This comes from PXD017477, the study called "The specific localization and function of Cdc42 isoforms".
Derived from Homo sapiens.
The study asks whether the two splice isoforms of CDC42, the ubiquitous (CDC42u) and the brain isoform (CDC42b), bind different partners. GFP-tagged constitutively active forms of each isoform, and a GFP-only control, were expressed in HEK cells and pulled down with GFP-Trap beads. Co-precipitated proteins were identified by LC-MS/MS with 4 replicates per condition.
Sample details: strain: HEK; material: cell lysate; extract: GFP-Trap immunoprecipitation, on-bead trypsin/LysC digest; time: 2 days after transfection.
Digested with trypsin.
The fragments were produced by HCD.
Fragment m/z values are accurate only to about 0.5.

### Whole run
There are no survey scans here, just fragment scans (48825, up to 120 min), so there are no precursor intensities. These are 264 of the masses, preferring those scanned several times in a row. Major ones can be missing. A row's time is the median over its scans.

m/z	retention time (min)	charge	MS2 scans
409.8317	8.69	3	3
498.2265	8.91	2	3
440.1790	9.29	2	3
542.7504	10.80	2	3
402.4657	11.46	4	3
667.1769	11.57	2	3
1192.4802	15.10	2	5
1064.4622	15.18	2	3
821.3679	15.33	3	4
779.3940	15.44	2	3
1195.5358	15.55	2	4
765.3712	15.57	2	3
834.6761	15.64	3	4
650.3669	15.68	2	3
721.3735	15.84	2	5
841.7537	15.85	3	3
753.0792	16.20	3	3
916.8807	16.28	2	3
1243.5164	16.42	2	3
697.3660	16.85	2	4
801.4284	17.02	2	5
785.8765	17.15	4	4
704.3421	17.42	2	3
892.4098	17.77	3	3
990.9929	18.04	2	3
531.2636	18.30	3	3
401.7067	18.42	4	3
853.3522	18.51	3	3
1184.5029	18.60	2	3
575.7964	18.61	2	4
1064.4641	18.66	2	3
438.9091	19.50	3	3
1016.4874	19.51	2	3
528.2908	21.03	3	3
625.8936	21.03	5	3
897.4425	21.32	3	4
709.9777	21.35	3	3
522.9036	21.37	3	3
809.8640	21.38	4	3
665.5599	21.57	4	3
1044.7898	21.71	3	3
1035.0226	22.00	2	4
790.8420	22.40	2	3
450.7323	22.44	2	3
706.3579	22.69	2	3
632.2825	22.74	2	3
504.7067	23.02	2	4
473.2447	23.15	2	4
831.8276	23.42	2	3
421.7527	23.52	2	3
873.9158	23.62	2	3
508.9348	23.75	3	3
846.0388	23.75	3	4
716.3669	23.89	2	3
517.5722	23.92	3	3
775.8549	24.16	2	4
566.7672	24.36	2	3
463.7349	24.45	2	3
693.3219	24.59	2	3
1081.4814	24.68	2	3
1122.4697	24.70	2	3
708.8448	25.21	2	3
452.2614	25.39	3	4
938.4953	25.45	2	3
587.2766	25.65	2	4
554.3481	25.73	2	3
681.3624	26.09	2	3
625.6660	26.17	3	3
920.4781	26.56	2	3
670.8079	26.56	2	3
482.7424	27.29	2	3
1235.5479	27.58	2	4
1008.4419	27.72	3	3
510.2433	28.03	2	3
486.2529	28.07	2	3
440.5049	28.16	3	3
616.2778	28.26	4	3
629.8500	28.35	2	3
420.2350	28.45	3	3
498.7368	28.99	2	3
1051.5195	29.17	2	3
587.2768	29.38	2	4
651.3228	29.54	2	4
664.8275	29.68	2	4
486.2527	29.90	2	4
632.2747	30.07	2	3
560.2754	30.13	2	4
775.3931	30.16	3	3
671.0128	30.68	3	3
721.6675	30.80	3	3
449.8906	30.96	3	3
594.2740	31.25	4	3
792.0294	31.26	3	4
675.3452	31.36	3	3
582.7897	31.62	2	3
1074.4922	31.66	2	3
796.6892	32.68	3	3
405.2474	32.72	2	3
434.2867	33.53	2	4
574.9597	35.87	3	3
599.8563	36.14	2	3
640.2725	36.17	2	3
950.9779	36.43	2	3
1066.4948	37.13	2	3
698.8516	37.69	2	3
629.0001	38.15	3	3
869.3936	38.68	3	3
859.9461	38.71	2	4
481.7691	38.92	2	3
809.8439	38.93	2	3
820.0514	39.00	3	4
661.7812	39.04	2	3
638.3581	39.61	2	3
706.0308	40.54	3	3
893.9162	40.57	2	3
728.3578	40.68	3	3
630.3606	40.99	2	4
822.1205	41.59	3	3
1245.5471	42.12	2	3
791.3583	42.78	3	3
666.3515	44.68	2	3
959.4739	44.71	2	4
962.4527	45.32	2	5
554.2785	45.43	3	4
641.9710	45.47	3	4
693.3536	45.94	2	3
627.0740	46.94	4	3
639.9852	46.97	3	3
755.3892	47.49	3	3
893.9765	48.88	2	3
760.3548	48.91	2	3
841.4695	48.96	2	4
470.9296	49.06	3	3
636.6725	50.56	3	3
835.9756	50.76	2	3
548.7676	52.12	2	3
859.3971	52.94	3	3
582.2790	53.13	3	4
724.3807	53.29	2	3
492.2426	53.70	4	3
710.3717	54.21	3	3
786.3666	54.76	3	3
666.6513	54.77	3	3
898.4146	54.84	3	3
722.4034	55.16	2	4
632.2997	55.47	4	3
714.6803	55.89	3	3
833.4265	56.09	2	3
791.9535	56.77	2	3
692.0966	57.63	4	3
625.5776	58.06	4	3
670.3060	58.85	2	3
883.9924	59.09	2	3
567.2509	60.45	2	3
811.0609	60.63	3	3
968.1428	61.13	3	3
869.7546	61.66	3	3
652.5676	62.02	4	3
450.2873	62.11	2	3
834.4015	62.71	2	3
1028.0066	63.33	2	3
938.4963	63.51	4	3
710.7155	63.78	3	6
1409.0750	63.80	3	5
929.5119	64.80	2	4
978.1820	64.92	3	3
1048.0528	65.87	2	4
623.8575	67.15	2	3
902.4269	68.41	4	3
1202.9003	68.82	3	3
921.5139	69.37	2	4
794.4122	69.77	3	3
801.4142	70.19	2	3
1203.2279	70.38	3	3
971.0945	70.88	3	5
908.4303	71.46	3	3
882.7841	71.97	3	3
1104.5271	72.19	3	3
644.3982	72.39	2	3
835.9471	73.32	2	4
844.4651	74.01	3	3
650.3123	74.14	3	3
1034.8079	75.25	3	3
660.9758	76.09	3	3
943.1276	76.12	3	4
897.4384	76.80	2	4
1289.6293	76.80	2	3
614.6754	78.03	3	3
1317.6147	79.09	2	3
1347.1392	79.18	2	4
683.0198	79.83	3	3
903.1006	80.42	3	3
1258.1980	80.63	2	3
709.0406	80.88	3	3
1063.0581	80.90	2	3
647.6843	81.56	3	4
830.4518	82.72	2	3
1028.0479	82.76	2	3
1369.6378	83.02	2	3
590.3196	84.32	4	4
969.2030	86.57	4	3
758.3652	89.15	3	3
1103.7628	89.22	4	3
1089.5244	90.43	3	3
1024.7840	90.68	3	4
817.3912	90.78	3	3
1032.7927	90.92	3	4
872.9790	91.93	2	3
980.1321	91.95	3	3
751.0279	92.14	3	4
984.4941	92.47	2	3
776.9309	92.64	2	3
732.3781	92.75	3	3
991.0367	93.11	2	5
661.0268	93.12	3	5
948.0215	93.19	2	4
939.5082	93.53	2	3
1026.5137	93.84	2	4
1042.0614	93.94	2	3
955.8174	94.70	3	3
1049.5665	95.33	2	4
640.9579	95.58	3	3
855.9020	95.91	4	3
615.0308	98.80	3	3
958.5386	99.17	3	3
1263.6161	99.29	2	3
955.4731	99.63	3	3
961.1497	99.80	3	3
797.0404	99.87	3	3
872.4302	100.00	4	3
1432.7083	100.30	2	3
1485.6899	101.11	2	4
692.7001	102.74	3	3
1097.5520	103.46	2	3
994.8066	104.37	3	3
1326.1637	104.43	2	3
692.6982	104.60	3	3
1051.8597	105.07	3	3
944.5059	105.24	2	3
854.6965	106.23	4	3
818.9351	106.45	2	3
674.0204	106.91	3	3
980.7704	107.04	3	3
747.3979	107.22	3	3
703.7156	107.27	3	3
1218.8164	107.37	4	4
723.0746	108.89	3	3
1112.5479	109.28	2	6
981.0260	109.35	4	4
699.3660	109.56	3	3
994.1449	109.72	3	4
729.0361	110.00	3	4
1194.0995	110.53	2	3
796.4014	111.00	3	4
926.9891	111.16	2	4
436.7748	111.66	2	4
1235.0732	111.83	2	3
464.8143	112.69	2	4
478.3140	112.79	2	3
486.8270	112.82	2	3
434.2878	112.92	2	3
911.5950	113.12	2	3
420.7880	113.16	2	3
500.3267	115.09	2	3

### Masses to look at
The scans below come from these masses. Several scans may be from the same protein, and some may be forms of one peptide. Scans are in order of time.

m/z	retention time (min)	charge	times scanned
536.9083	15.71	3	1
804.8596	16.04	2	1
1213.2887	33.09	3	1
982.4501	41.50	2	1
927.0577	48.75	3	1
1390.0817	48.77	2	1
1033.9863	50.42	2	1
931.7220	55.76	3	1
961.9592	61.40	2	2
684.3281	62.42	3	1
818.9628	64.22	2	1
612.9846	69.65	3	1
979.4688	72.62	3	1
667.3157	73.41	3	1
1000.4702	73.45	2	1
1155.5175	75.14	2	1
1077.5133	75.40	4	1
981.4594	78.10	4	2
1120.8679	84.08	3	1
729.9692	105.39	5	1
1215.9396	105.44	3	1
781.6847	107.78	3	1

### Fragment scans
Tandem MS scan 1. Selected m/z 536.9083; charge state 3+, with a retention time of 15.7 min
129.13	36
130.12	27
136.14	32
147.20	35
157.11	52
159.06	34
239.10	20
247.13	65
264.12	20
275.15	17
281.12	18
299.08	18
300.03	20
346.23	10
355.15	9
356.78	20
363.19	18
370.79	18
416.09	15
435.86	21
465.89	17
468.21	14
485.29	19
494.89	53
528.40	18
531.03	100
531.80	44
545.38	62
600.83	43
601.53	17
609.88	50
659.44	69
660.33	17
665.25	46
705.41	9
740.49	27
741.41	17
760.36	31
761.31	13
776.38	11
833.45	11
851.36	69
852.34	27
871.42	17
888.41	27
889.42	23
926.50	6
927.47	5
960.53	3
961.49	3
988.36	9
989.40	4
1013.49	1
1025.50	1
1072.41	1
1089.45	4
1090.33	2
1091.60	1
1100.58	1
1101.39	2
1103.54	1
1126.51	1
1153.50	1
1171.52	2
Matched peaks:
| m/z | ion |
|---|---|
| 129.13 | y1-18 |
| 136.14 | immonium Y |
| 147.20 | y1 |
| 159.06 | immonium W |
| 264.12 | a2 |
| 275.15 | b2-17 |
| 346.23 | y3-17 |
| 363.19 | y3 |
| 370.79 | b6-18^2 |
| 494.89 | y8^2 |
| 531.03 | p-18^3 |
| 545.38 | y9^2 |
| 609.88 | y10^2 |
| 659.44 | y11^2 |
| 665.25 | y6 |
| 851.36 | y7 |
| 852.34 | y7 M+1 |
| 926.50 | b7-18 |
| 988.36 | y8 |
| 989.40 | y8 M+1 |
| 1089.45 | y9 |
| 1090.33 | y9 M+1 |
Possible sequences:
  QYVETHWCAQSEK, probability 90%
From: Importin-9 (IPO9, Q96P70)

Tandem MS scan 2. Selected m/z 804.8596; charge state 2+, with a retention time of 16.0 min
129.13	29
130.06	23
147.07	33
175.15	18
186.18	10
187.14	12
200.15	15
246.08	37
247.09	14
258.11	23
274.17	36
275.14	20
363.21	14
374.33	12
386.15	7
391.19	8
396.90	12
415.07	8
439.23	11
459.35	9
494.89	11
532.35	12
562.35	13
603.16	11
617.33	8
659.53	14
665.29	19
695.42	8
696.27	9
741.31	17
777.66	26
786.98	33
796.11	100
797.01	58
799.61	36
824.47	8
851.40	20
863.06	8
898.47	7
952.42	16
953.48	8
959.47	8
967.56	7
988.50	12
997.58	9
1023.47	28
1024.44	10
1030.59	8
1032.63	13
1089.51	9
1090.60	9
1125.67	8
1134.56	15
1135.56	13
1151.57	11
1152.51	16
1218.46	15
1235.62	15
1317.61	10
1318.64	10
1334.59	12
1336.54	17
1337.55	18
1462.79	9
The same neutral mass as scan 1, at another charge and at about the same time. Shared peaks include that scan's y1, y6, y7, y8, y8^2, y9 and y11^2.
Matched peaks:
| m/z | ion |
|---|---|
| 129.13 | y1-18 |
| 147.07 | y1 |
| 258.11 | y2-18 |
| 274.17 | b2-18 |
| 363.21 | y3 or a3 |
| 374.33 | b3-17 |
| 391.19 | b3 |
| 494.89 | y8^2 |
| 562.35 | y5 |
| 603.16 | b5-18 |
| 659.53 | y11^2 |
| 665.29 | y6 |
| 741.31 | b6-17 or y12^2 |
| 796.11 | p-18^2 |
| 851.40 | y7 |
| 988.50 | y8 |
| 1089.51 | y9 |
| 1218.46 | y10 |
| 1317.61 | y11 |
| 1318.64 | y11 M+1 |
Possible sequences:
  QYVETHWCAQSEK, probability 90%
From: Importin-9 (IPO9, Q96P70)

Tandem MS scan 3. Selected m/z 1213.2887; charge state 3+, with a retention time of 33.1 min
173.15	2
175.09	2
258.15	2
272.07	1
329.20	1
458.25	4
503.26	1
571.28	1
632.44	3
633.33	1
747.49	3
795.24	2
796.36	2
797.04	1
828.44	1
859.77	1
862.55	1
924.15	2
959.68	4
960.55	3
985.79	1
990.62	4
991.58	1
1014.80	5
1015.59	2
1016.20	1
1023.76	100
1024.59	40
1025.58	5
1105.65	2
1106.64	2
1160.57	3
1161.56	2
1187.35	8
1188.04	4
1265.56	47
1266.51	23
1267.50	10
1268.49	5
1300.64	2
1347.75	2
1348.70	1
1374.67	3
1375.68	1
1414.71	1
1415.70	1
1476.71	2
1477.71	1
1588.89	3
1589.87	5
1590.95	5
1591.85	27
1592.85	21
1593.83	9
Matched peaks:
| m/z | ion |
|---|---|
| 175.09 | y1 |
| 458.25 | b4 |
| 796.36 | b7 |
| 959.68 | y9 |
| 960.55 | y9 M+1 |
| 1476.71 | a13 |
| 1588.89 | y15-18 |
Possible sequences:
  EDNVPQLEDVSMFLKERSGFTVRPVAGYLSPR via the M+1 peak, probability 90%

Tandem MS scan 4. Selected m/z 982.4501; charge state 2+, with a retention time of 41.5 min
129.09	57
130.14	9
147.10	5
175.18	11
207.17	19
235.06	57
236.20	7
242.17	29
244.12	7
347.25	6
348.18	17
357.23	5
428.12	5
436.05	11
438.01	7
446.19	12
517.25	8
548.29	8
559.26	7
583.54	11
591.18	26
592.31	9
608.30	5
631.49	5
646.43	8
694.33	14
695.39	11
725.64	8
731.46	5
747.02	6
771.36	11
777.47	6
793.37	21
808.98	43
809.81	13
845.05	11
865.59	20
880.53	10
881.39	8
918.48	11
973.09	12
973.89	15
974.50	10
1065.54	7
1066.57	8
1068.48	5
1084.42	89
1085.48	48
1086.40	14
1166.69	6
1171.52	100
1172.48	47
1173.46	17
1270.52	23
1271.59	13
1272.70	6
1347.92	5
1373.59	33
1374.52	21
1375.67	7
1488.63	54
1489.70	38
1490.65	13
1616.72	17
Matched peaks:
| m/z | ion |
|---|---|
| 175.18 | y1 |
| 207.17 | a2 |
| 235.06 | b2 |
| 244.12 | y2-18 |
| 347.25 | y3-18 |
| 348.18 | b3 |
| 436.05 | y4 |
| 591.18 | b5 or y6-17 |
| 608.30 | y6 |
| 694.33 | b6 |
| 771.36 | y7 |
| 793.37 | b7 |
| 808.98 | y15^2 |
| 865.59 | y16^2 |
| 880.53 | b8 |
| 1084.42 | y10 |
| 1085.48 | y10 M+1 |
| 1171.52 | y11 |
| 1172.48 | y11 M+1 |
| 1270.52 | y12 |
| 1271.59 | y12 M+1 |
| 1373.59 | y13 |
| 1374.52 | y13 M+1 |
| 1488.63 | y14 |
| 1489.70 | y14 M+1 |
| 1616.72 | y15 |
Possible sequences:
  AYIKDCVSPSEYTAACSR, probability 90%
From: Vacuolar protein sorting-associated protein 28 homolog (VPS28, Q9UK41)

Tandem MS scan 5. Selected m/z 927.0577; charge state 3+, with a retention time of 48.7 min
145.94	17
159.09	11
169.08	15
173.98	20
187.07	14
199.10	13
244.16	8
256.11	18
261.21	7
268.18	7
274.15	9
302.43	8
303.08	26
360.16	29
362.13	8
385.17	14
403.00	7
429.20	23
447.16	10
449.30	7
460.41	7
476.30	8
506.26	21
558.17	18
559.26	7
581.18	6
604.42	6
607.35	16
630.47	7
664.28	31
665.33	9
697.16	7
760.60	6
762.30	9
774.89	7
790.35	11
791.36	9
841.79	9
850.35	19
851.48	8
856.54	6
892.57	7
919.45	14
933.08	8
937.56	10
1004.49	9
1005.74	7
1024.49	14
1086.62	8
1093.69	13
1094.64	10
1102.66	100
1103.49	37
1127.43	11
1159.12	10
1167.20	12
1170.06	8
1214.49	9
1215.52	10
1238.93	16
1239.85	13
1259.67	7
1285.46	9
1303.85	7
Matched peaks:
| m/z | ion |
|---|---|
| 159.09 | immonium W |
| 173.98 | b1 |
| 244.16 | y2-17 |
| 261.21 | y2 |
| 303.08 | b2 |
| 360.16 | b3 |
| 362.13 | y3 |
| 429.20 | b4-18 |
| 447.16 | b4 |
| 449.30 | y4 |
| 506.26 | y5 |
| 558.17 | b5-18 |
| 559.26 | b5-18 M+1 |
| 607.35 | y6 |
| 664.28 | y7 |
| 665.33 | y7 M+1 |
| 850.35 | y8 |
| 851.48 | y8 M+1 |
| 919.45 | y9-18 |
| 937.56 | y9 |
| 1004.49 | y20^2 |
| 1024.49 | y10 |
| 1093.69 | y22-18^2 |
| 1102.66 | y22^2 |
| 1127.43 | y11 |
| 1167.20 | y23^2 |
| 1214.49 | y12 |
| 1238.93 | y25^2 |
| 1285.46 | y13 |
| 1303.85 | y26^2 |
Possible sequences:
  [+42.0106]-MEGSEPVAAHQGEEASCSSWGTGSTNK, probability 90%
From: Ubiquitin-like modifier-activating enzyme 6 (UBA6, A0AVT1)

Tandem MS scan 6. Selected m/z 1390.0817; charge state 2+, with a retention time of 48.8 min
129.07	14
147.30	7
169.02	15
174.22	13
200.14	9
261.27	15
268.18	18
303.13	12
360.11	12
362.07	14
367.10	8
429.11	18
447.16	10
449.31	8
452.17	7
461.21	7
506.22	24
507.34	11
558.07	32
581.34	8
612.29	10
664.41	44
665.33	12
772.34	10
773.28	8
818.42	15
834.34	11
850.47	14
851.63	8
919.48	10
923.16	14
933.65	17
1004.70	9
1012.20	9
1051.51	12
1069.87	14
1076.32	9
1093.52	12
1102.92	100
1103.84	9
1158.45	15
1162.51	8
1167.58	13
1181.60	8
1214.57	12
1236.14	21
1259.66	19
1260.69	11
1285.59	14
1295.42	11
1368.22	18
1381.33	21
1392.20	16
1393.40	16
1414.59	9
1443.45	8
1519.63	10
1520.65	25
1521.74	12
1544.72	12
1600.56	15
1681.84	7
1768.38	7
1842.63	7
Same neutral mass as scan 5, in a different charge state and at about the same time. Shared peaks include that scan's y4, y5, y7, y8, y12, y13, y20^2 and y22^2.
Matched peaks:
| m/z | ion |
|---|---|
| 129.07 | y1-18 |
| 147.30 | y1 |
| 174.22 | b1 |
| 261.27 | y2 |
| 303.13 | b2 |
| 360.11 | b3 |
| 362.07 | y3 |
| 429.11 | b4-18 |
| 447.16 | b4 |
| 449.31 | y4 |
| 506.22 | y5 |
| 558.07 | b5-18 |
| 664.41 | y7 |
| 665.33 | y7 M+1 |
| 772.34 | b7 |
| 850.47 | y8 |
| 851.63 | y8 M+1 |
| 919.48 | y9-18 |
| 933.65 | y18^2 |
| 1004.70 | y20^2 |
| 1051.51 | b10 |
| 1102.92 | y22^2 |
| 1162.51 | b11-17 |
| 1214.57 | y12 |
| 1285.59 | y13 |
| 1381.33 | p-18^2 |
| 1414.59 | y14 |
| 1600.56 | y16 |
| 1842.63 | b18 |
Possible sequences:
  [+42.0106]-MEGSEPVAAHQGEEASCSSWGTGSTNK, probability 90%
From: Ubiquitin-like modifier-activating enzyme 6 (UBA6, A0AVT1)

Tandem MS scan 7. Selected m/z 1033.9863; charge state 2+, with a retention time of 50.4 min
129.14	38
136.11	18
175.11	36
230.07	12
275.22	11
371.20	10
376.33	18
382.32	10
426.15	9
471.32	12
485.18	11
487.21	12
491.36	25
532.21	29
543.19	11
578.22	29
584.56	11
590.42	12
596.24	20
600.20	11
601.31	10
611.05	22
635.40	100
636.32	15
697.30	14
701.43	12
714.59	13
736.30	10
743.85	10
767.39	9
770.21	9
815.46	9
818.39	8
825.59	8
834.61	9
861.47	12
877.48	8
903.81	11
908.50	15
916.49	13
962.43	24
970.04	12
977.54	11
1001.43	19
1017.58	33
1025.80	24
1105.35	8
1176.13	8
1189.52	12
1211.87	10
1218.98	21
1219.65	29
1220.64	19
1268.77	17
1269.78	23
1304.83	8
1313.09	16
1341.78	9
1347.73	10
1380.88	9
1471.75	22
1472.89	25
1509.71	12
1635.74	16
Matched peaks:
| m/z | ion |
|---|---|
| 129.14 | y2-18 |
| 136.11 | immonium Y |
| 275.22 | y3 |
| 376.33 | y4 |
| 491.36 | y5 |
| 578.22 | b7-18 |
| 590.42 | y6 |
| 596.24 | b7 |
| 736.30 | a9 or y14^2 |
| 861.47 | b10-17 |
| 962.43 | y9 |
| 977.54 | b11 |
| 1105.35 | b12 |
| 1189.52 | y11 |
| 1219.65 | b13-17 |
| 1220.64 | b13-17 M+1 |
| 1471.75 | y14 |
| 1472.89 | y14 M+1 |
Possible sequences:
  GGYGGGM[+15.9949]PANVQMQLVDTKAG, probability 90%
From: CDC42 small effector protein 2 (CDC42SE2, Q9NRR3)

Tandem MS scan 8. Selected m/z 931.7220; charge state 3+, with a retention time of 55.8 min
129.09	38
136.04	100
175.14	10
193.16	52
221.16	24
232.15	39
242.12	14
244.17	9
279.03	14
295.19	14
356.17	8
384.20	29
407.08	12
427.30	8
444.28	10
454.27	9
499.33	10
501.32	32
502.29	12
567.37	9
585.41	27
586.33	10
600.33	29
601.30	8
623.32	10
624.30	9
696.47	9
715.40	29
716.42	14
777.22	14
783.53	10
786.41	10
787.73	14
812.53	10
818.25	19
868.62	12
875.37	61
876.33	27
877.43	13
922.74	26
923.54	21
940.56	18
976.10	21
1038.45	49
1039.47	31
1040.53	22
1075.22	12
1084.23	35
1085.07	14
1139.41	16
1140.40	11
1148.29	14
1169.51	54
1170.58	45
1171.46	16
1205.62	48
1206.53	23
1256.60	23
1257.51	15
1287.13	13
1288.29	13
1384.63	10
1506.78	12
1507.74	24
Matched peaks:
| m/z | ion |
|---|---|
| 136.04 | immonium Y |
| 175.14 | y1 |
| 193.16 | a2 |
| 221.16 | b2 |
| 232.15 | y2 |
| 356.17 | a3 |
| 384.20 | b3 |
| 444.28 | y4 |
| 499.33 | b4 |
| 501.32 | y5 |
| 502.29 | y5 M+1 |
| 585.41 | y11^2 |
| 600.33 | y6 |
| 601.30 | y6 M+1 |
| 696.47 | b13-18^2 |
| 715.40 | y7 |
| 716.42 | y7 M+1 |
| 818.25 | y8 |
| 868.62 | y16^2 |
| 875.37 | y9 |
| 876.33 | y9 M+1 |
| 940.56 | y18^2 |
| 976.10 | y19^2 |
| 1038.45 | y10 |
| 1039.47 | y10 M+1 |
| 1084.23 | y21^2 |
| 1148.29 | y22^2 |
| 1169.51 | y11 |
| 1170.58 | y11 M+1 |
| 1205.62 | y23^2 |
| 1256.60 | y12 |
| 1257.51 | y12 M+1 |
| 1287.13 | y24^2 |
| 1384.63 | y13 |
Possible sequences:
  GYYN[+0.9840]QSEAGSHTLQSMYGCDVGPDGR, probability 75%
  GYYNQ[+0.9840]SEAGSHTLQSMYGCDVGPDGR, probability 15%
The doubt is over which residue is modified.
From: HLA class I histocompatibility antigen, B alpha chain (HLA-B, P01889)

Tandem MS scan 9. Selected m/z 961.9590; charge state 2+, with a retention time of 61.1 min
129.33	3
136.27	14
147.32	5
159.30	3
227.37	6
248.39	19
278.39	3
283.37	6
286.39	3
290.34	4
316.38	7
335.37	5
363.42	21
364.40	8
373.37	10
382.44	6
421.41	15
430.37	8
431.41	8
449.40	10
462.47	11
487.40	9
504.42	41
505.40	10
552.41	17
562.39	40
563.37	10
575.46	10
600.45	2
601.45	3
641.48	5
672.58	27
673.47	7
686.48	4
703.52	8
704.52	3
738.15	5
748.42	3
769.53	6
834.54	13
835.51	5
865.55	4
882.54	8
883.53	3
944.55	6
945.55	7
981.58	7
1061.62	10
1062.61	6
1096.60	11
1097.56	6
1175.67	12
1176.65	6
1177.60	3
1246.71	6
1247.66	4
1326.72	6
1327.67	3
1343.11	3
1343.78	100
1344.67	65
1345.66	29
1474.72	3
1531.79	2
Matched peaks:
| m/z | ion |
|---|---|
| 129.33 | y1-18 |
| 136.27 | immonium Y |
| 147.32 | y1 |
| 248.39 | y2 |
| 278.39 | b3 |
| 335.37 | b4 |
| 363.42 | y3 |
| 421.41 | a6 |
| 449.40 | b6 |
| 462.47 | y4 |
| 552.41 | a7 |
| 562.39 | b7-18 |
| 563.37 | b7-18 M+1 |
| 575.46 | y5 |
| 672.58 | y12^2 |
| 686.48 | y6-17 |
| 703.52 | y6 |
| 704.52 | y6 M+1 |
| 738.15 | y13^2 |
| 748.42 | b9 |
| 834.54 | y7 |
| 835.51 | y7 M+1 |
| 945.55 | y8-17 |
| 1061.62 | y9 |
| 1062.61 | y9 M+1 |
| 1175.67 | y10 |
| 1176.65 | y10 M+1 |
| 1246.71 | y11 |
| 1247.66 | y11 M+1 |
| 1326.72 | y12-17 |
| 1327.67 | y12-17 M+1 |
| 1343.78 | y12 |
| 1344.67 | y12 M+1 |
| 1474.72 | y13 |
| 1531.79 | y14 |
Possible sequences:
  GGYGGGMPANVQMQLVDTK, probability 99%
From: CDC42 small effector protein 2 (CDC42SE2, Q9NRR3)

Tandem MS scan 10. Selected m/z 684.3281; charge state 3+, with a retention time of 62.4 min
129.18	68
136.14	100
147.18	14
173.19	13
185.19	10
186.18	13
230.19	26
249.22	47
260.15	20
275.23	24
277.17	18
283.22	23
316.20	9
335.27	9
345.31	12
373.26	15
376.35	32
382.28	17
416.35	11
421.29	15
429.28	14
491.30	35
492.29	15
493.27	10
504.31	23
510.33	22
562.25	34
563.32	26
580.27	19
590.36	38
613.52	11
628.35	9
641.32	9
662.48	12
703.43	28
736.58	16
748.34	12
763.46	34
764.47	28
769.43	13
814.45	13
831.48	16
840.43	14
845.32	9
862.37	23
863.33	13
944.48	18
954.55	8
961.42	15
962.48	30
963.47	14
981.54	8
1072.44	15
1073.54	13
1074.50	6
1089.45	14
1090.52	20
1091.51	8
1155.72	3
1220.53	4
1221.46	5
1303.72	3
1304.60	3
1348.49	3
Against scan 7, the neutral mass is about 16.00 Da lighter. The peaks in common include that scan's y3, y4, y5, y6 and y9. Shifted by that mass: scan 7's b7 to 580.27, b11 to 961.42, b12 to 1089.45.
Matched peaks:
| m/z | ion |
|---|---|
| 129.18 | y2-18 |
| 136.14 | immonium Y |
| 147.18 | y2 |
| 260.15 | b3-18 |
| 275.23 | y3 |
| 335.27 | b4 |
| 376.35 | y4 |
| 416.35 | y8^2 |
| 491.30 | y5 |
| 492.29 | y5 M+1 |
| 562.25 | b7-18 |
| 580.27 | b7 |
| 590.36 | y6 |
| 703.43 | y7 |
| 736.58 | y14^2 |
| 748.34 | b9 |
| 814.45 | y8-17 |
| 831.48 | y8 |
| 845.32 | b10-17 |
| 862.37 | b10 |
| 863.33 | b10 M+1 |
| 961.42 | b11 |
| 962.48 | y9 |
| 963.47 | y9 M+1 |
| 1089.45 | b12 |
| 1090.52 | y10 |
| 1091.51 | y10 M+1 |
| 1220.53 | b13 |
| 1303.72 | y12 |
| 1348.49 | b14 |
Possible sequences:
  GGYGGGMPANVQMQLVDTKAG, probability 99%
From: CDC42 small effector protein 2 (CDC42SE2, Q9NRR3)

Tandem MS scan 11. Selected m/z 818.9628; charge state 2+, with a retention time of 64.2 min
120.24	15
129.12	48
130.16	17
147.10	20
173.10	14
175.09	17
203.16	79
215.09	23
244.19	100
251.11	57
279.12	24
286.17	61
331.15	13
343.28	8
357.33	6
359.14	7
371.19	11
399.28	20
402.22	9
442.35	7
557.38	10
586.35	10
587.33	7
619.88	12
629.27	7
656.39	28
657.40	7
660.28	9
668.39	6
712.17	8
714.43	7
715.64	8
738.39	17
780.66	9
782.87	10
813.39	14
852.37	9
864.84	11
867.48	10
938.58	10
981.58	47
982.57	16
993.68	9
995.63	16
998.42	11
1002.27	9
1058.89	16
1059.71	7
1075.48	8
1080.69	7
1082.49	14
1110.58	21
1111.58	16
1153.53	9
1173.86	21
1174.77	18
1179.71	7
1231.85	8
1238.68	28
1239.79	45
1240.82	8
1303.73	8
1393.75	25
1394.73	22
Matched peaks:
| m/z | ion |
|---|---|
| 129.12 | y1-18 |
| 147.10 | y1 |
| 215.09 | b2 |
| 244.19 | y2 |
| 286.17 | b3 |
| 359.14 | y3 |
| 371.19 | a4 |
| 399.28 | b4 |
| 557.38 | y5 |
| 619.88 | y11^2 |
| 656.39 | b6 |
| 657.40 | b6 M+1 |
| 712.17 | y13^2 |
| 867.48 | y8-17 |
| 981.58 | y9 |
| 982.57 | y9 M+1 |
| 1080.69 | b10 |
| 1110.58 | y10 |
| 1111.58 | y10 M+1 |
| 1179.71 | b11 |
| 1238.68 | y11 |
| 1393.75 | b13 |
| 1394.73 | b13 M+1 |
Possible sequences:
  DVAIKEPLVDVVDPK, probability 99%
From: Protein arginine N-methyltransferase 1 (PRMT1, Q99873)

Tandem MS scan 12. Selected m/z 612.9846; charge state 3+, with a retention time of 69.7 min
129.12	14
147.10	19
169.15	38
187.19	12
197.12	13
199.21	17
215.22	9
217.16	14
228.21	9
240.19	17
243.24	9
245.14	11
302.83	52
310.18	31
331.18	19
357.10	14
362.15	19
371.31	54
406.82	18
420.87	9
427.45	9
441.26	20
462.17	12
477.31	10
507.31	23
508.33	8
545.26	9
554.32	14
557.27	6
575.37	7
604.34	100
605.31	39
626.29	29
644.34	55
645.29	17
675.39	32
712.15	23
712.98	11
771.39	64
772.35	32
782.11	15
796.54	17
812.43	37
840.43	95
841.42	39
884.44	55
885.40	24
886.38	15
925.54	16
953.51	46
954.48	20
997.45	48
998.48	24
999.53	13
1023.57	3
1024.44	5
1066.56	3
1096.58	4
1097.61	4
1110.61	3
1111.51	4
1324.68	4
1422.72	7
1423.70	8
Matched peaks:
| m/z | ion |
|---|---|
| 129.12 | y1-18 |
| 147.10 | y1 |
| 187.19 | a2 |
| 197.12 | b2-18 |
| 215.22 | b2 |
| 310.18 | y2 |
| 371.31 | b3 or b7^2 |
| 420.87 | b8^2 |
| 441.26 | y3 |
| 477.31 | b9^2 |
| 554.32 | y4 |
| 557.27 | b5 |
| 626.29 | b6-18 |
| 644.34 | b6 |
| 645.29 | b6 M+1 |
| 771.39 | y6 |
| 772.35 | y6 M+1 |
| 840.43 | b8 |
| 841.42 | b8 M+1 |
| 884.44 | y7 |
| 885.40 | y7 M+1 |
| 953.51 | b9 |
| 954.48 | b9 M+1 |
| 997.45 | y8 |
| 998.48 | y8 M+1 |
| 1066.56 | b10 |
| 1096.58 | y9 |
Possible sequences:
  VDREGSPVLLNCLMYK, probability 90%
From: Dolichyl-diphosphooligosaccharide--protein glycosyltransferase subunit STT3A (STT3A, P46977)

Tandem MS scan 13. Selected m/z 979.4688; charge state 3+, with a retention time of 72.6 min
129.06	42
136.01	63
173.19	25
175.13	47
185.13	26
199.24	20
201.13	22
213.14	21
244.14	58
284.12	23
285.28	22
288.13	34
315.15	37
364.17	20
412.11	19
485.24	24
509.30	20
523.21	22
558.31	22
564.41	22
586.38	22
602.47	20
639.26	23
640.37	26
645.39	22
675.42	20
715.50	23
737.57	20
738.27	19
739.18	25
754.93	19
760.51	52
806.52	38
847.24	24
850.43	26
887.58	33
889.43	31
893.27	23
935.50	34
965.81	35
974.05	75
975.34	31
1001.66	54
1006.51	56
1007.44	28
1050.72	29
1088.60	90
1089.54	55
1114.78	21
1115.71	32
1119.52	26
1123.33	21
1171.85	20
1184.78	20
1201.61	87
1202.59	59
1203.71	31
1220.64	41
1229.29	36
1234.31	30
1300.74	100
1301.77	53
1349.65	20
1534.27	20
Matched peaks:
| m/z | ion |
|---|---|
| 175.13 | y1 |
| 199.24 | a2 |
| 288.13 | y2 |
| 509.30 | b8^2 |
| 645.39 | b5 |
| 675.42 | y5 |
| 737.57 | b12^2 |
| 754.93 | b19^3 |
| 760.51 | b6 |
| 806.52 | y6 |
| 889.43 | b7 |
| 935.50 | y7 |
| 965.81 | b16^2 |
| 1001.66 | b17^2 |
| 1006.51 | y8 |
| 1007.44 | y8 M+1 |
| 1119.52 | y9 |
| 1220.64 | y10 |
| 1349.65 | y11 |
Possible sequences:
  LIRDFDEKQQEANETLAEMEEELR, probability 99%
From: Vesicle transport through interaction with t-SNAREs homolog 1B (VTI1B, Q9UEU0)

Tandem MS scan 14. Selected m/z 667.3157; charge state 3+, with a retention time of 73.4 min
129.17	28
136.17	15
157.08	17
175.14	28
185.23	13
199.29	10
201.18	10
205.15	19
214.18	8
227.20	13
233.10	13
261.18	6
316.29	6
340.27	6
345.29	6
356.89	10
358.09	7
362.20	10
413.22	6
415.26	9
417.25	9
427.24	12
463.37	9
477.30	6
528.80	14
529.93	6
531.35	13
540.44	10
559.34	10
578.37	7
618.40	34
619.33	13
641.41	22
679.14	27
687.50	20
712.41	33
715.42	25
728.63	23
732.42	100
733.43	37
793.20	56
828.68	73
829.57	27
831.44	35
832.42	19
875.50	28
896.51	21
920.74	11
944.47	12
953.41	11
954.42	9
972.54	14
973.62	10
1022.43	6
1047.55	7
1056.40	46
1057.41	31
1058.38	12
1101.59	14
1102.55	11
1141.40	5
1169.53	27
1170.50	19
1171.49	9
Matched peaks:
| m/z | ion |
|---|---|
| 136.17 | immonium Y |
| 157.08 | y1-18 |
| 175.14 | y1 |
| 415.26 | b4 |
| 417.25 | y3 |
| 477.30 | b8^2 |
| 528.80 | b9^2 |
| 531.35 | y4 |
| 578.37 | b5 |
| 618.40 | y5 |
| 619.33 | y5 M+1 |
| 732.42 | y6 |
| 733.43 | y6 M+1 |
| 793.20 | y13^2 |
| 831.44 | y7 |
| 832.42 | y7 M+1 |
| 944.47 | y8 |
| 953.41 | b8 |
| 954.42 | b8 M+1 |
| 1047.55 | y9 |
| 1056.40 | b9 |
| 1057.41 | b9 M+1 |
| 1169.53 | b10 |
| 1170.50 | b10 M+1 |
Possible sequences:
  GYGHYFDLCLVNSNLER, probability 90%
From: MAGUK p55 subfamily member 2 (MPP2, Q14168)

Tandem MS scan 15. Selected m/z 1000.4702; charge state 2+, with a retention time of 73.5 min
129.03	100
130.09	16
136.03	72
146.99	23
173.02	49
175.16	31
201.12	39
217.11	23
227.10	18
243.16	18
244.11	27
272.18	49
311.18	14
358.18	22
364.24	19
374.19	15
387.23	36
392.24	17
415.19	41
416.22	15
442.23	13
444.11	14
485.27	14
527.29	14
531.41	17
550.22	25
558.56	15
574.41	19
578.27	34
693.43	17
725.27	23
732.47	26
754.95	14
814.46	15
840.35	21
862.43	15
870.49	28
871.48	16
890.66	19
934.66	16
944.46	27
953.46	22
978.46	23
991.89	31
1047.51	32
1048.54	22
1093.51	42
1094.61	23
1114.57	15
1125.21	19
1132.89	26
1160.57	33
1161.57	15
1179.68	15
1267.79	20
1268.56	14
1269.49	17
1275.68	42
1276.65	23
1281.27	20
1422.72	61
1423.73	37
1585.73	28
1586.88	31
Same neutral mass as scan 14, in a different charge state and at about the same time. The peaks in common include that scan's b4, b5, b8, y1, y4, y6, y8 and y9.
Matched peaks:
| m/z | ion |
|---|---|
| 136.03 | immonium Y |
| 175.16 | y1 |
| 387.23 | a4 |
| 415.19 | b4 |
| 416.22 | b4 M+1 |
| 531.41 | y4 |
| 550.22 | a5 |
| 578.27 | b5 |
| 725.27 | b6 |
| 732.47 | y6 |
| 814.46 | y7-17 |
| 840.35 | b7 |
| 890.66 | y15^2 |
| 944.46 | y8 |
| 953.46 | b8 |
| 991.89 | p-18^2 |
| 1047.51 | y9 |
| 1048.54 | y9 M+1 |
| 1160.57 | y10 |
| 1161.57 | y10 M+1 |
| 1275.68 | y11 |
| 1276.65 | y11 M+1 |
| 1422.72 | y12 |
| 1423.73 | y12 M+1 |
| 1585.73 | y13 |
| 1586.88 | y13 M+1 |
Possible sequences:
  GYGHYFDLCLVNSNLER, probability 90%
From: MAGUK p55 subfamily member 2 (MPP2, Q14168)

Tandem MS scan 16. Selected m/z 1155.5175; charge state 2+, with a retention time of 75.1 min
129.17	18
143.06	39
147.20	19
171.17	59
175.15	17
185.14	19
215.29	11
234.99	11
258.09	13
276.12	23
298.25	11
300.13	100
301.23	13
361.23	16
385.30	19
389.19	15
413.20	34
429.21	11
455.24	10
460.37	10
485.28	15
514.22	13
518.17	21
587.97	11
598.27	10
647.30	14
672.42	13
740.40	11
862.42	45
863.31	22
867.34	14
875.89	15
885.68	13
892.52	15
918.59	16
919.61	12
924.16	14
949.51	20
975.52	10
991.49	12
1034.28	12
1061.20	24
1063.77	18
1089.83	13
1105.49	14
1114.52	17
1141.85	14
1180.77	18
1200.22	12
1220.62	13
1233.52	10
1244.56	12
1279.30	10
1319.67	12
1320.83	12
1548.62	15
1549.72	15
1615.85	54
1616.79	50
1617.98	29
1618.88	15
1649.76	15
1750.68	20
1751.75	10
Matched peaks: nothing assigned
Possible sequences: no reliable match

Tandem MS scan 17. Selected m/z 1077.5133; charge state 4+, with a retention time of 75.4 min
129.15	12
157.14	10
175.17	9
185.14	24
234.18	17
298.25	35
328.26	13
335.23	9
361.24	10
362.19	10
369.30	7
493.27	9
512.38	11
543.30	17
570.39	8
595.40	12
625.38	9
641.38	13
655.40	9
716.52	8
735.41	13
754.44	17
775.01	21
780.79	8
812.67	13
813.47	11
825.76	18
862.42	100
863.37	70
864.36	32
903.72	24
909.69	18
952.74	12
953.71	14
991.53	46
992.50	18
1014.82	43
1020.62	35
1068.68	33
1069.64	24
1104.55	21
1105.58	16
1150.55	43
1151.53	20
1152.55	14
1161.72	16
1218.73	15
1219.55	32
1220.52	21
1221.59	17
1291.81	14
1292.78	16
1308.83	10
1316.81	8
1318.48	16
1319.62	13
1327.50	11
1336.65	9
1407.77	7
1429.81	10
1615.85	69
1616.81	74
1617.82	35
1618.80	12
Matched peaks:
| m/z | ion |
|---|---|
| 129.15 | y1-18 |
| 234.18 | y2 |
| 362.19 | y3 |
| 493.27 | y4 |
| 625.38 | y11^2 |
| 716.52 | b6 |
| 735.41 | y6 |
| 775.01 | b22^3 |
| 812.67 | b23^3 |
| 909.69 | b26^3 |
| 991.53 | b28^3 |
| 1020.62 | b29^3 |
| 1150.55 | y10 |
| 1161.72 | b22^2 |
| 1291.81 | b24^2 |
| 1336.65 | y12 |
Possible sequences:
  IDRSMIGEPTNFVHTAHVGSGDLFSGMNSVSSIQNQMQSK, probability 90%
From: CDC42 small effector protein 2 (CDC42SE2, Q9NRR3)

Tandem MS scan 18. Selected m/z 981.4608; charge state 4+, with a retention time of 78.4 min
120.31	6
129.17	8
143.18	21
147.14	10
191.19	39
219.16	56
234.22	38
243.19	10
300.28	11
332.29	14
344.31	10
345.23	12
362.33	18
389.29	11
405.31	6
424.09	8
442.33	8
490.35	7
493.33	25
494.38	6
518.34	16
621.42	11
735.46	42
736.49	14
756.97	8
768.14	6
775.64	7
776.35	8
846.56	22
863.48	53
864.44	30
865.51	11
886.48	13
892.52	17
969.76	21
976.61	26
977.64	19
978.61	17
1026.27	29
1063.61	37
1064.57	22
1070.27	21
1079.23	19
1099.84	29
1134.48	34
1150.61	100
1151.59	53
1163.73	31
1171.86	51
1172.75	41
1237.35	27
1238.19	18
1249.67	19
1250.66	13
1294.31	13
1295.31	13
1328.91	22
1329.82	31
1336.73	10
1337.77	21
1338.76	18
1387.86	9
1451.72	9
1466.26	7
Relative to scan 17, this peptide measures about 384.21 Da lighter. Recurring here: that scan's y2, y3, y4, y6, y10 and y12. Moved by the same mass, divided by the ion's charge: that scan's b6 to 332.29 (b3 here), b22^2 to 969.76 (b19^2 here), b24^2 to 1099.84 (b21^2 here), b29^3 to 892.52 (b26^3 here).
Matched peaks:
| m/z | ion |
|---|---|
| 120.31 | immonium F |
| 129.17 | y1-18 |
| 147.14 | y1 |
| 191.19 | a2 |
| 219.16 | b2 |
| 234.22 | y2 |
| 332.29 | b3 |
| 344.31 | y3-18 |
| 345.23 | y3-17 |
| 362.33 | y3 |
| 389.29 | b4 |
| 490.35 | a5 |
| 493.33 | y4 |
| 494.38 | y4 M+1 |
| 518.34 | b5 |
| 621.42 | y5 |
| 735.46 | y6 |
| 736.49 | y6 M+1 |
| 863.48 | y7 |
| 864.44 | y7 M+1 |
| 892.52 | b26^3 |
| 969.76 | b19^2 |
| 976.61 | y8 |
| 977.64 | y8 M+1 |
| 1026.27 | b20^2 |
| 1063.61 | y9 |
| 1064.57 | y9 M+1 |
| 1099.84 | b21^2 |
| 1150.61 | y10 |
| 1171.86 | b23^2 |
| 1237.35 | b24^2 |
| 1249.67 | y11 |
| 1250.66 | y11 M+1 |
| 1294.31 | b25^2 |
| 1328.91 | b26-18^2 |
| 1336.73 | y12 |
| 1337.77 | b26^2 |
Possible sequences:
  SMIGEPTNFVHTAHVGSGDLFSGMNSVSSIQNQMQSK, probability 99%
From: CDC42 small effector protein 2 (CDC42SE2, Q9NRR3)

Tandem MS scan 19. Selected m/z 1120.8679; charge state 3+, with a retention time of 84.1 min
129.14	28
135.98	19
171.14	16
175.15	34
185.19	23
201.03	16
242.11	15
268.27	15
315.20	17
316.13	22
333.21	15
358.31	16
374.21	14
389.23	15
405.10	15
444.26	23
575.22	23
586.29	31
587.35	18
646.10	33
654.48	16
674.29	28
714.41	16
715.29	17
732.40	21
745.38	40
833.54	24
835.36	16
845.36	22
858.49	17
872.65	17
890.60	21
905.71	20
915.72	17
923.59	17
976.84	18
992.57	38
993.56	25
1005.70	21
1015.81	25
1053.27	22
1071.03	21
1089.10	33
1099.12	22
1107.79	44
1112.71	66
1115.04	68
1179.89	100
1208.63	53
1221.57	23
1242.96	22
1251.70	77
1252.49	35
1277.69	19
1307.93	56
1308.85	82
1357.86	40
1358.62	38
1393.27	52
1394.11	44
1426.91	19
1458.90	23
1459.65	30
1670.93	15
Matched peaks:
| m/z | ion |
|---|---|
| 175.15 | y1 |
| 185.19 | b2-18 |
| 316.13 | b3 |
| 444.26 | b4 |
| 575.22 | b5 |
| 646.10 | b6 |
| 732.40 | y7 |
| 745.38 | b7 |
| 835.36 | y22^3 |
| 845.36 | y8 |
| 858.49 | b8 |
| 992.57 | y9 |
| 993.56 | y9 M+1 |
| 1107.79 | y10 |
| 1115.04 | p-18^3 |
| 1208.63 | y21^2 |
| 1221.57 | b11 |
| 1308.85 | y23^2 |
| 1357.86 | y12 |
| 1459.65 | y26^2 |
Possible sequences:
  SDLQMAVLSFEKDDDHN[+0.9840]GHIDFITAASNLR, probability 45%
  SDLQMAVLSFEKDDDHNGHIDFITAASNLR via the M+1 peak, probability 15%
The extra dalton could be deamidation or an isotope peak.
From: Ubiquitin-like modifier-activating enzyme 6 (UBA6, A0AVT1), if the peptide is right

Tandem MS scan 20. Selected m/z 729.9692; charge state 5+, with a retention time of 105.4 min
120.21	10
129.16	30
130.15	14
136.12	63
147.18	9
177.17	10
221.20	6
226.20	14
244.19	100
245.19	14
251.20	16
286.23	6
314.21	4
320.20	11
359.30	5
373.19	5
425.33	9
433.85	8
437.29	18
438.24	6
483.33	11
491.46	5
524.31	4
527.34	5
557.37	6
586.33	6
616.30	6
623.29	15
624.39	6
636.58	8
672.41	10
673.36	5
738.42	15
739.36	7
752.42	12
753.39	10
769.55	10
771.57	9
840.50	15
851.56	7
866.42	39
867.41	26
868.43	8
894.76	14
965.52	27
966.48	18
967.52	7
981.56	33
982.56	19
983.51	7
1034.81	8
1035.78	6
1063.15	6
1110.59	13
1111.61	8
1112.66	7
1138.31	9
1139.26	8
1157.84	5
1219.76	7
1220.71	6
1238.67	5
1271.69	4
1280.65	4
Relative to scan 11, the neutral mass is about 2008.90 Da heavier. Shared peaks include that scan's y1, y2, y3, y5, y9, y10 and y11.
Matched peaks:
| m/z | ion |
|---|---|
| 120.21 | immonium F |
| 129.16 | y1-18 |
| 136.12 | immonium Y |
| 147.18 | y1 |
| 226.20 | y2-18 |
| 244.19 | y2 |
| 251.20 | b2 |
| 359.30 | y3 |
| 433.85 | b6^2 |
| 437.29 | b3 |
| 438.24 | b3 M+1 |
| 483.33 | b7^2 |
| 491.46 | y9^2 |
| 557.37 | y5 |
| 623.29 | b4 |
| 624.39 | b4 M+1 |
| 672.41 | y6 |
| 673.36 | y6 M+1 |
| 752.42 | b5 |
| 771.57 | y7 |
| 866.42 | b6 |
| 867.41 | b6 M+1 |
| 894.76 | y24^3 |
| 965.52 | b7 |
| 966.48 | b7 M+1 |
| 981.56 | y9 |
| 982.56 | y9 M+1 |
| 1034.81 | y19^2 |
| 1063.15 | b17^2 |
| 1110.59 | y10 |
| 1157.84 | y21^2 |
| 1238.67 | y11 |
Possible sequences:
  IHWWENVYGFDMSCIKDVAIKEPLVDVVDPK, probability 90%
From: Protein arginine N-methyltransferase 1 (PRMT1, Q99873)

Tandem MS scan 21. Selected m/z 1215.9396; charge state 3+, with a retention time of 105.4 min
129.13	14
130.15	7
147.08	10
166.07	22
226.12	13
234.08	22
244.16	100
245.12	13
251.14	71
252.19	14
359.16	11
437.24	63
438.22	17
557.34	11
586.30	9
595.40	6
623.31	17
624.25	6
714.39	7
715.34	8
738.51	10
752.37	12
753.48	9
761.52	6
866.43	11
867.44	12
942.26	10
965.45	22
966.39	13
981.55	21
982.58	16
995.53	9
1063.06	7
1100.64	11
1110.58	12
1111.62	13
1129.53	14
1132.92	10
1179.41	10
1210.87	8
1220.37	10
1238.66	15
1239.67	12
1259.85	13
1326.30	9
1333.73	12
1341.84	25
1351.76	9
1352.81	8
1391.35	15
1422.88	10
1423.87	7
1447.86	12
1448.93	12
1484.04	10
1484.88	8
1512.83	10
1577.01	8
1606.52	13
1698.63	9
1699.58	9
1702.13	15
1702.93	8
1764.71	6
Same neutral mass as scan 20, at another charge and at about the same time. Recurring here: that scan's b17^2, y1, y2, y3, y5, y9, y10 and y11.
Matched peaks:
| m/z | ion |
|---|---|
| 129.13 | y1-18 |
| 147.08 | y1 |
| 226.12 | y2-18 |
| 244.16 | y2 |
| 251.14 | b2 |
| 359.16 | y3 |
| 437.24 | b3 |
| 438.22 | b3 M+1 |
| 557.34 | y5 |
| 595.40 | a4 |
| 623.31 | b4 |
| 624.25 | b4 M+1 |
| 752.37 | b5 |
| 761.52 | y14^2 |
| 866.43 | b6 |
| 867.44 | y8-17 |
| 965.45 | b7 |
| 966.39 | b7 M+1 |
| 981.55 | y9 |
| 982.58 | y9 M+1 |
| 1063.06 | b17^2 |
| 1110.58 | y10 |
| 1132.92 | y29^3 |
| 1238.66 | y11 |
| 1239.67 | y11 M+1 |
| 1259.85 | y23^2 or b21-18^2 |
| 1351.76 | y12 |
| 1352.81 | y12 M+1 |
| 1422.88 | y13 |
| 1423.87 | y13 M+1 |
| 1447.86 | y26^2 |
| 1698.63 | y29^2 |
| 1702.13 | b29^2 |
Possible sequences:
  IHWWENVYGFDMSCIKDVAIKEPLVDVVDPK, probability 90%
From: Protein arginine N-methyltransferase 1 (PRMT1, Q99873)

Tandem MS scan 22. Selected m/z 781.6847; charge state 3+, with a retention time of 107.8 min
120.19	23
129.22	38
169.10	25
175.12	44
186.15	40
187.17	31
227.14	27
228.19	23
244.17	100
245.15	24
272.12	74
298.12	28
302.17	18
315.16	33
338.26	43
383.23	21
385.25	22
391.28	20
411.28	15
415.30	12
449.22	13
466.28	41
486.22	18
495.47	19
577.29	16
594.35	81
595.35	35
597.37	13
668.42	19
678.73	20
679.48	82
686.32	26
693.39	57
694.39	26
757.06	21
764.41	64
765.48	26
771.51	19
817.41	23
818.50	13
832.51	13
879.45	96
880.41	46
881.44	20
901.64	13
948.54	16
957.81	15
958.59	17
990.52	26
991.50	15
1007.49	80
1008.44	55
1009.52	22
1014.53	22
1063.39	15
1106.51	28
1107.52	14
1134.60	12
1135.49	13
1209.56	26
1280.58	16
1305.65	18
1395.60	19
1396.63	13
Matched peaks:
| m/z | ion |
|---|---|
| 175.12 | y1 |
| 244.17 | a3 |
| 272.12 | b3 |
| 338.26 | y2 |
| 385.25 | b4 |
| 449.22 | y3-17 |
| 466.28 | y3 |
| 486.22 | b5 |
| 577.29 | y4-17 |
| 594.35 | y4 |
| 595.35 | y4 M+1 |
| 668.42 | b7-18 |
| 686.32 | b7 |
| 693.39 | y5 |
| 694.39 | y5 M+1 |
| 764.41 | y6 |
| 765.48 | y6 M+1 |
| 817.41 | b8 |
| 818.50 | b8 M+1 |
| 879.45 | y7 |
| 880.41 | y7 M+1 |
| 948.54 | b9 |
| 990.52 | y8-17 |
| 991.50 | y8-17 M+1 |
| 1007.49 | y8 |
| 1008.44 | y8 M+1 |
| 1063.39 | b10 |
| 1106.51 | y9 |
| 1107.52 | y9 M+1 |
| 1134.60 | b11 |
| 1209.56 | y10 |
| 1280.58 | y11 |
| 1395.60 | y12 |
| 1396.63 | y12 M+1 |
Possible sequences:
  DGVLTEAMMDACVQDAVQQYR, probability 90%
From: ATPase family AAA domain-containing protein 3B (ATAD3B, Q5T9A4)

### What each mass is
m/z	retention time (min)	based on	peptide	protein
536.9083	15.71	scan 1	QYVETHWCAQSEK	IPO9
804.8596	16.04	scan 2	QYVETHWCAQSEK	IPO9
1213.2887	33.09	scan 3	EDNVPQLEDVSMFLKERSGFTVRPVAGYLSPR via the M+1 peak	-
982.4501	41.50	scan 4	AYIKDCVSPSEYTAACSR	VPS28
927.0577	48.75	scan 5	[+42.0106]-MEGSEPVAAHQGEEASCSSWGTGSTNK	UBA6
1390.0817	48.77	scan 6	[+42.0106]-MEGSEPVAAHQGEEASCSSWGTGSTNK	UBA6
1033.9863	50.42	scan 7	GGYGGGM[+15.9949]PANVQMQLVDTKAG	CDC42SE2
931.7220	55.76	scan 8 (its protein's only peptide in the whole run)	GYYN[+0.9840]QSEAGSHTLQSMYGCDVGPDGR (site uncertain)	HLA-B (rests on one peptide)
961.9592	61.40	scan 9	GGYGGGMPANVQMQLVDTK	CDC42SE2
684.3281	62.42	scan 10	GGYGGGMPANVQMQLVDTKAG	CDC42SE2
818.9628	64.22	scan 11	DVAIKEPLVDVVDPK	PRMT1
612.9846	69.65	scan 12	VDREGSPVLLNCLMYK	STT3A
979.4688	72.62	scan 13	LIRDFDEKQQEANETLAEMEEELR	VTI1B
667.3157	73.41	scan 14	GYGHYFDLCLVNSNLER	MPP2
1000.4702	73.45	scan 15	GYGHYFDLCLVNSNLER	MPP2
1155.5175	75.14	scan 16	unassigned	-
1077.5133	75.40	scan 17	IDRSMIGEPTNFVHTAHVGSGDLFSGMNSVSSIQNQMQSK	CDC42SE2
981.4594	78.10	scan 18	SMIGEPTNFVHTAHVGSGDLFSGMNSVSSIQNQMQSK	CDC42SE2
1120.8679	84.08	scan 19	SDLQMAVLSFEKDDDHN[+0.9840]GHIDFITAASNLR (only a guess)	UBA6, if the peptide is right
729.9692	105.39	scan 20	IHWWENVYGFDMSCIKDVAIKEPLVDVVDPK	PRMT1
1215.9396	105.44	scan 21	IHWWENVYGFDMSCIKDVAIKEPLVDVVDPK	PRMT1
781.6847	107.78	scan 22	DGVLTEAMMDACVQDAVQQYR	ATAD3B

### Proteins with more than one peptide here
- Scans 7, 9, 10, 17 and 18: 4 peptides of CDC42 small effector protein 2 (CDC42SE2, Q9NRR3). These scans cover residues 24-84 of its 84 residues.
- Scans 11, 20 and 21: 2 peptides of Protein arginine N-methyltransferase 1 (PRMT1, Q99873). These scans cover residues 213-243 of its 371 residues.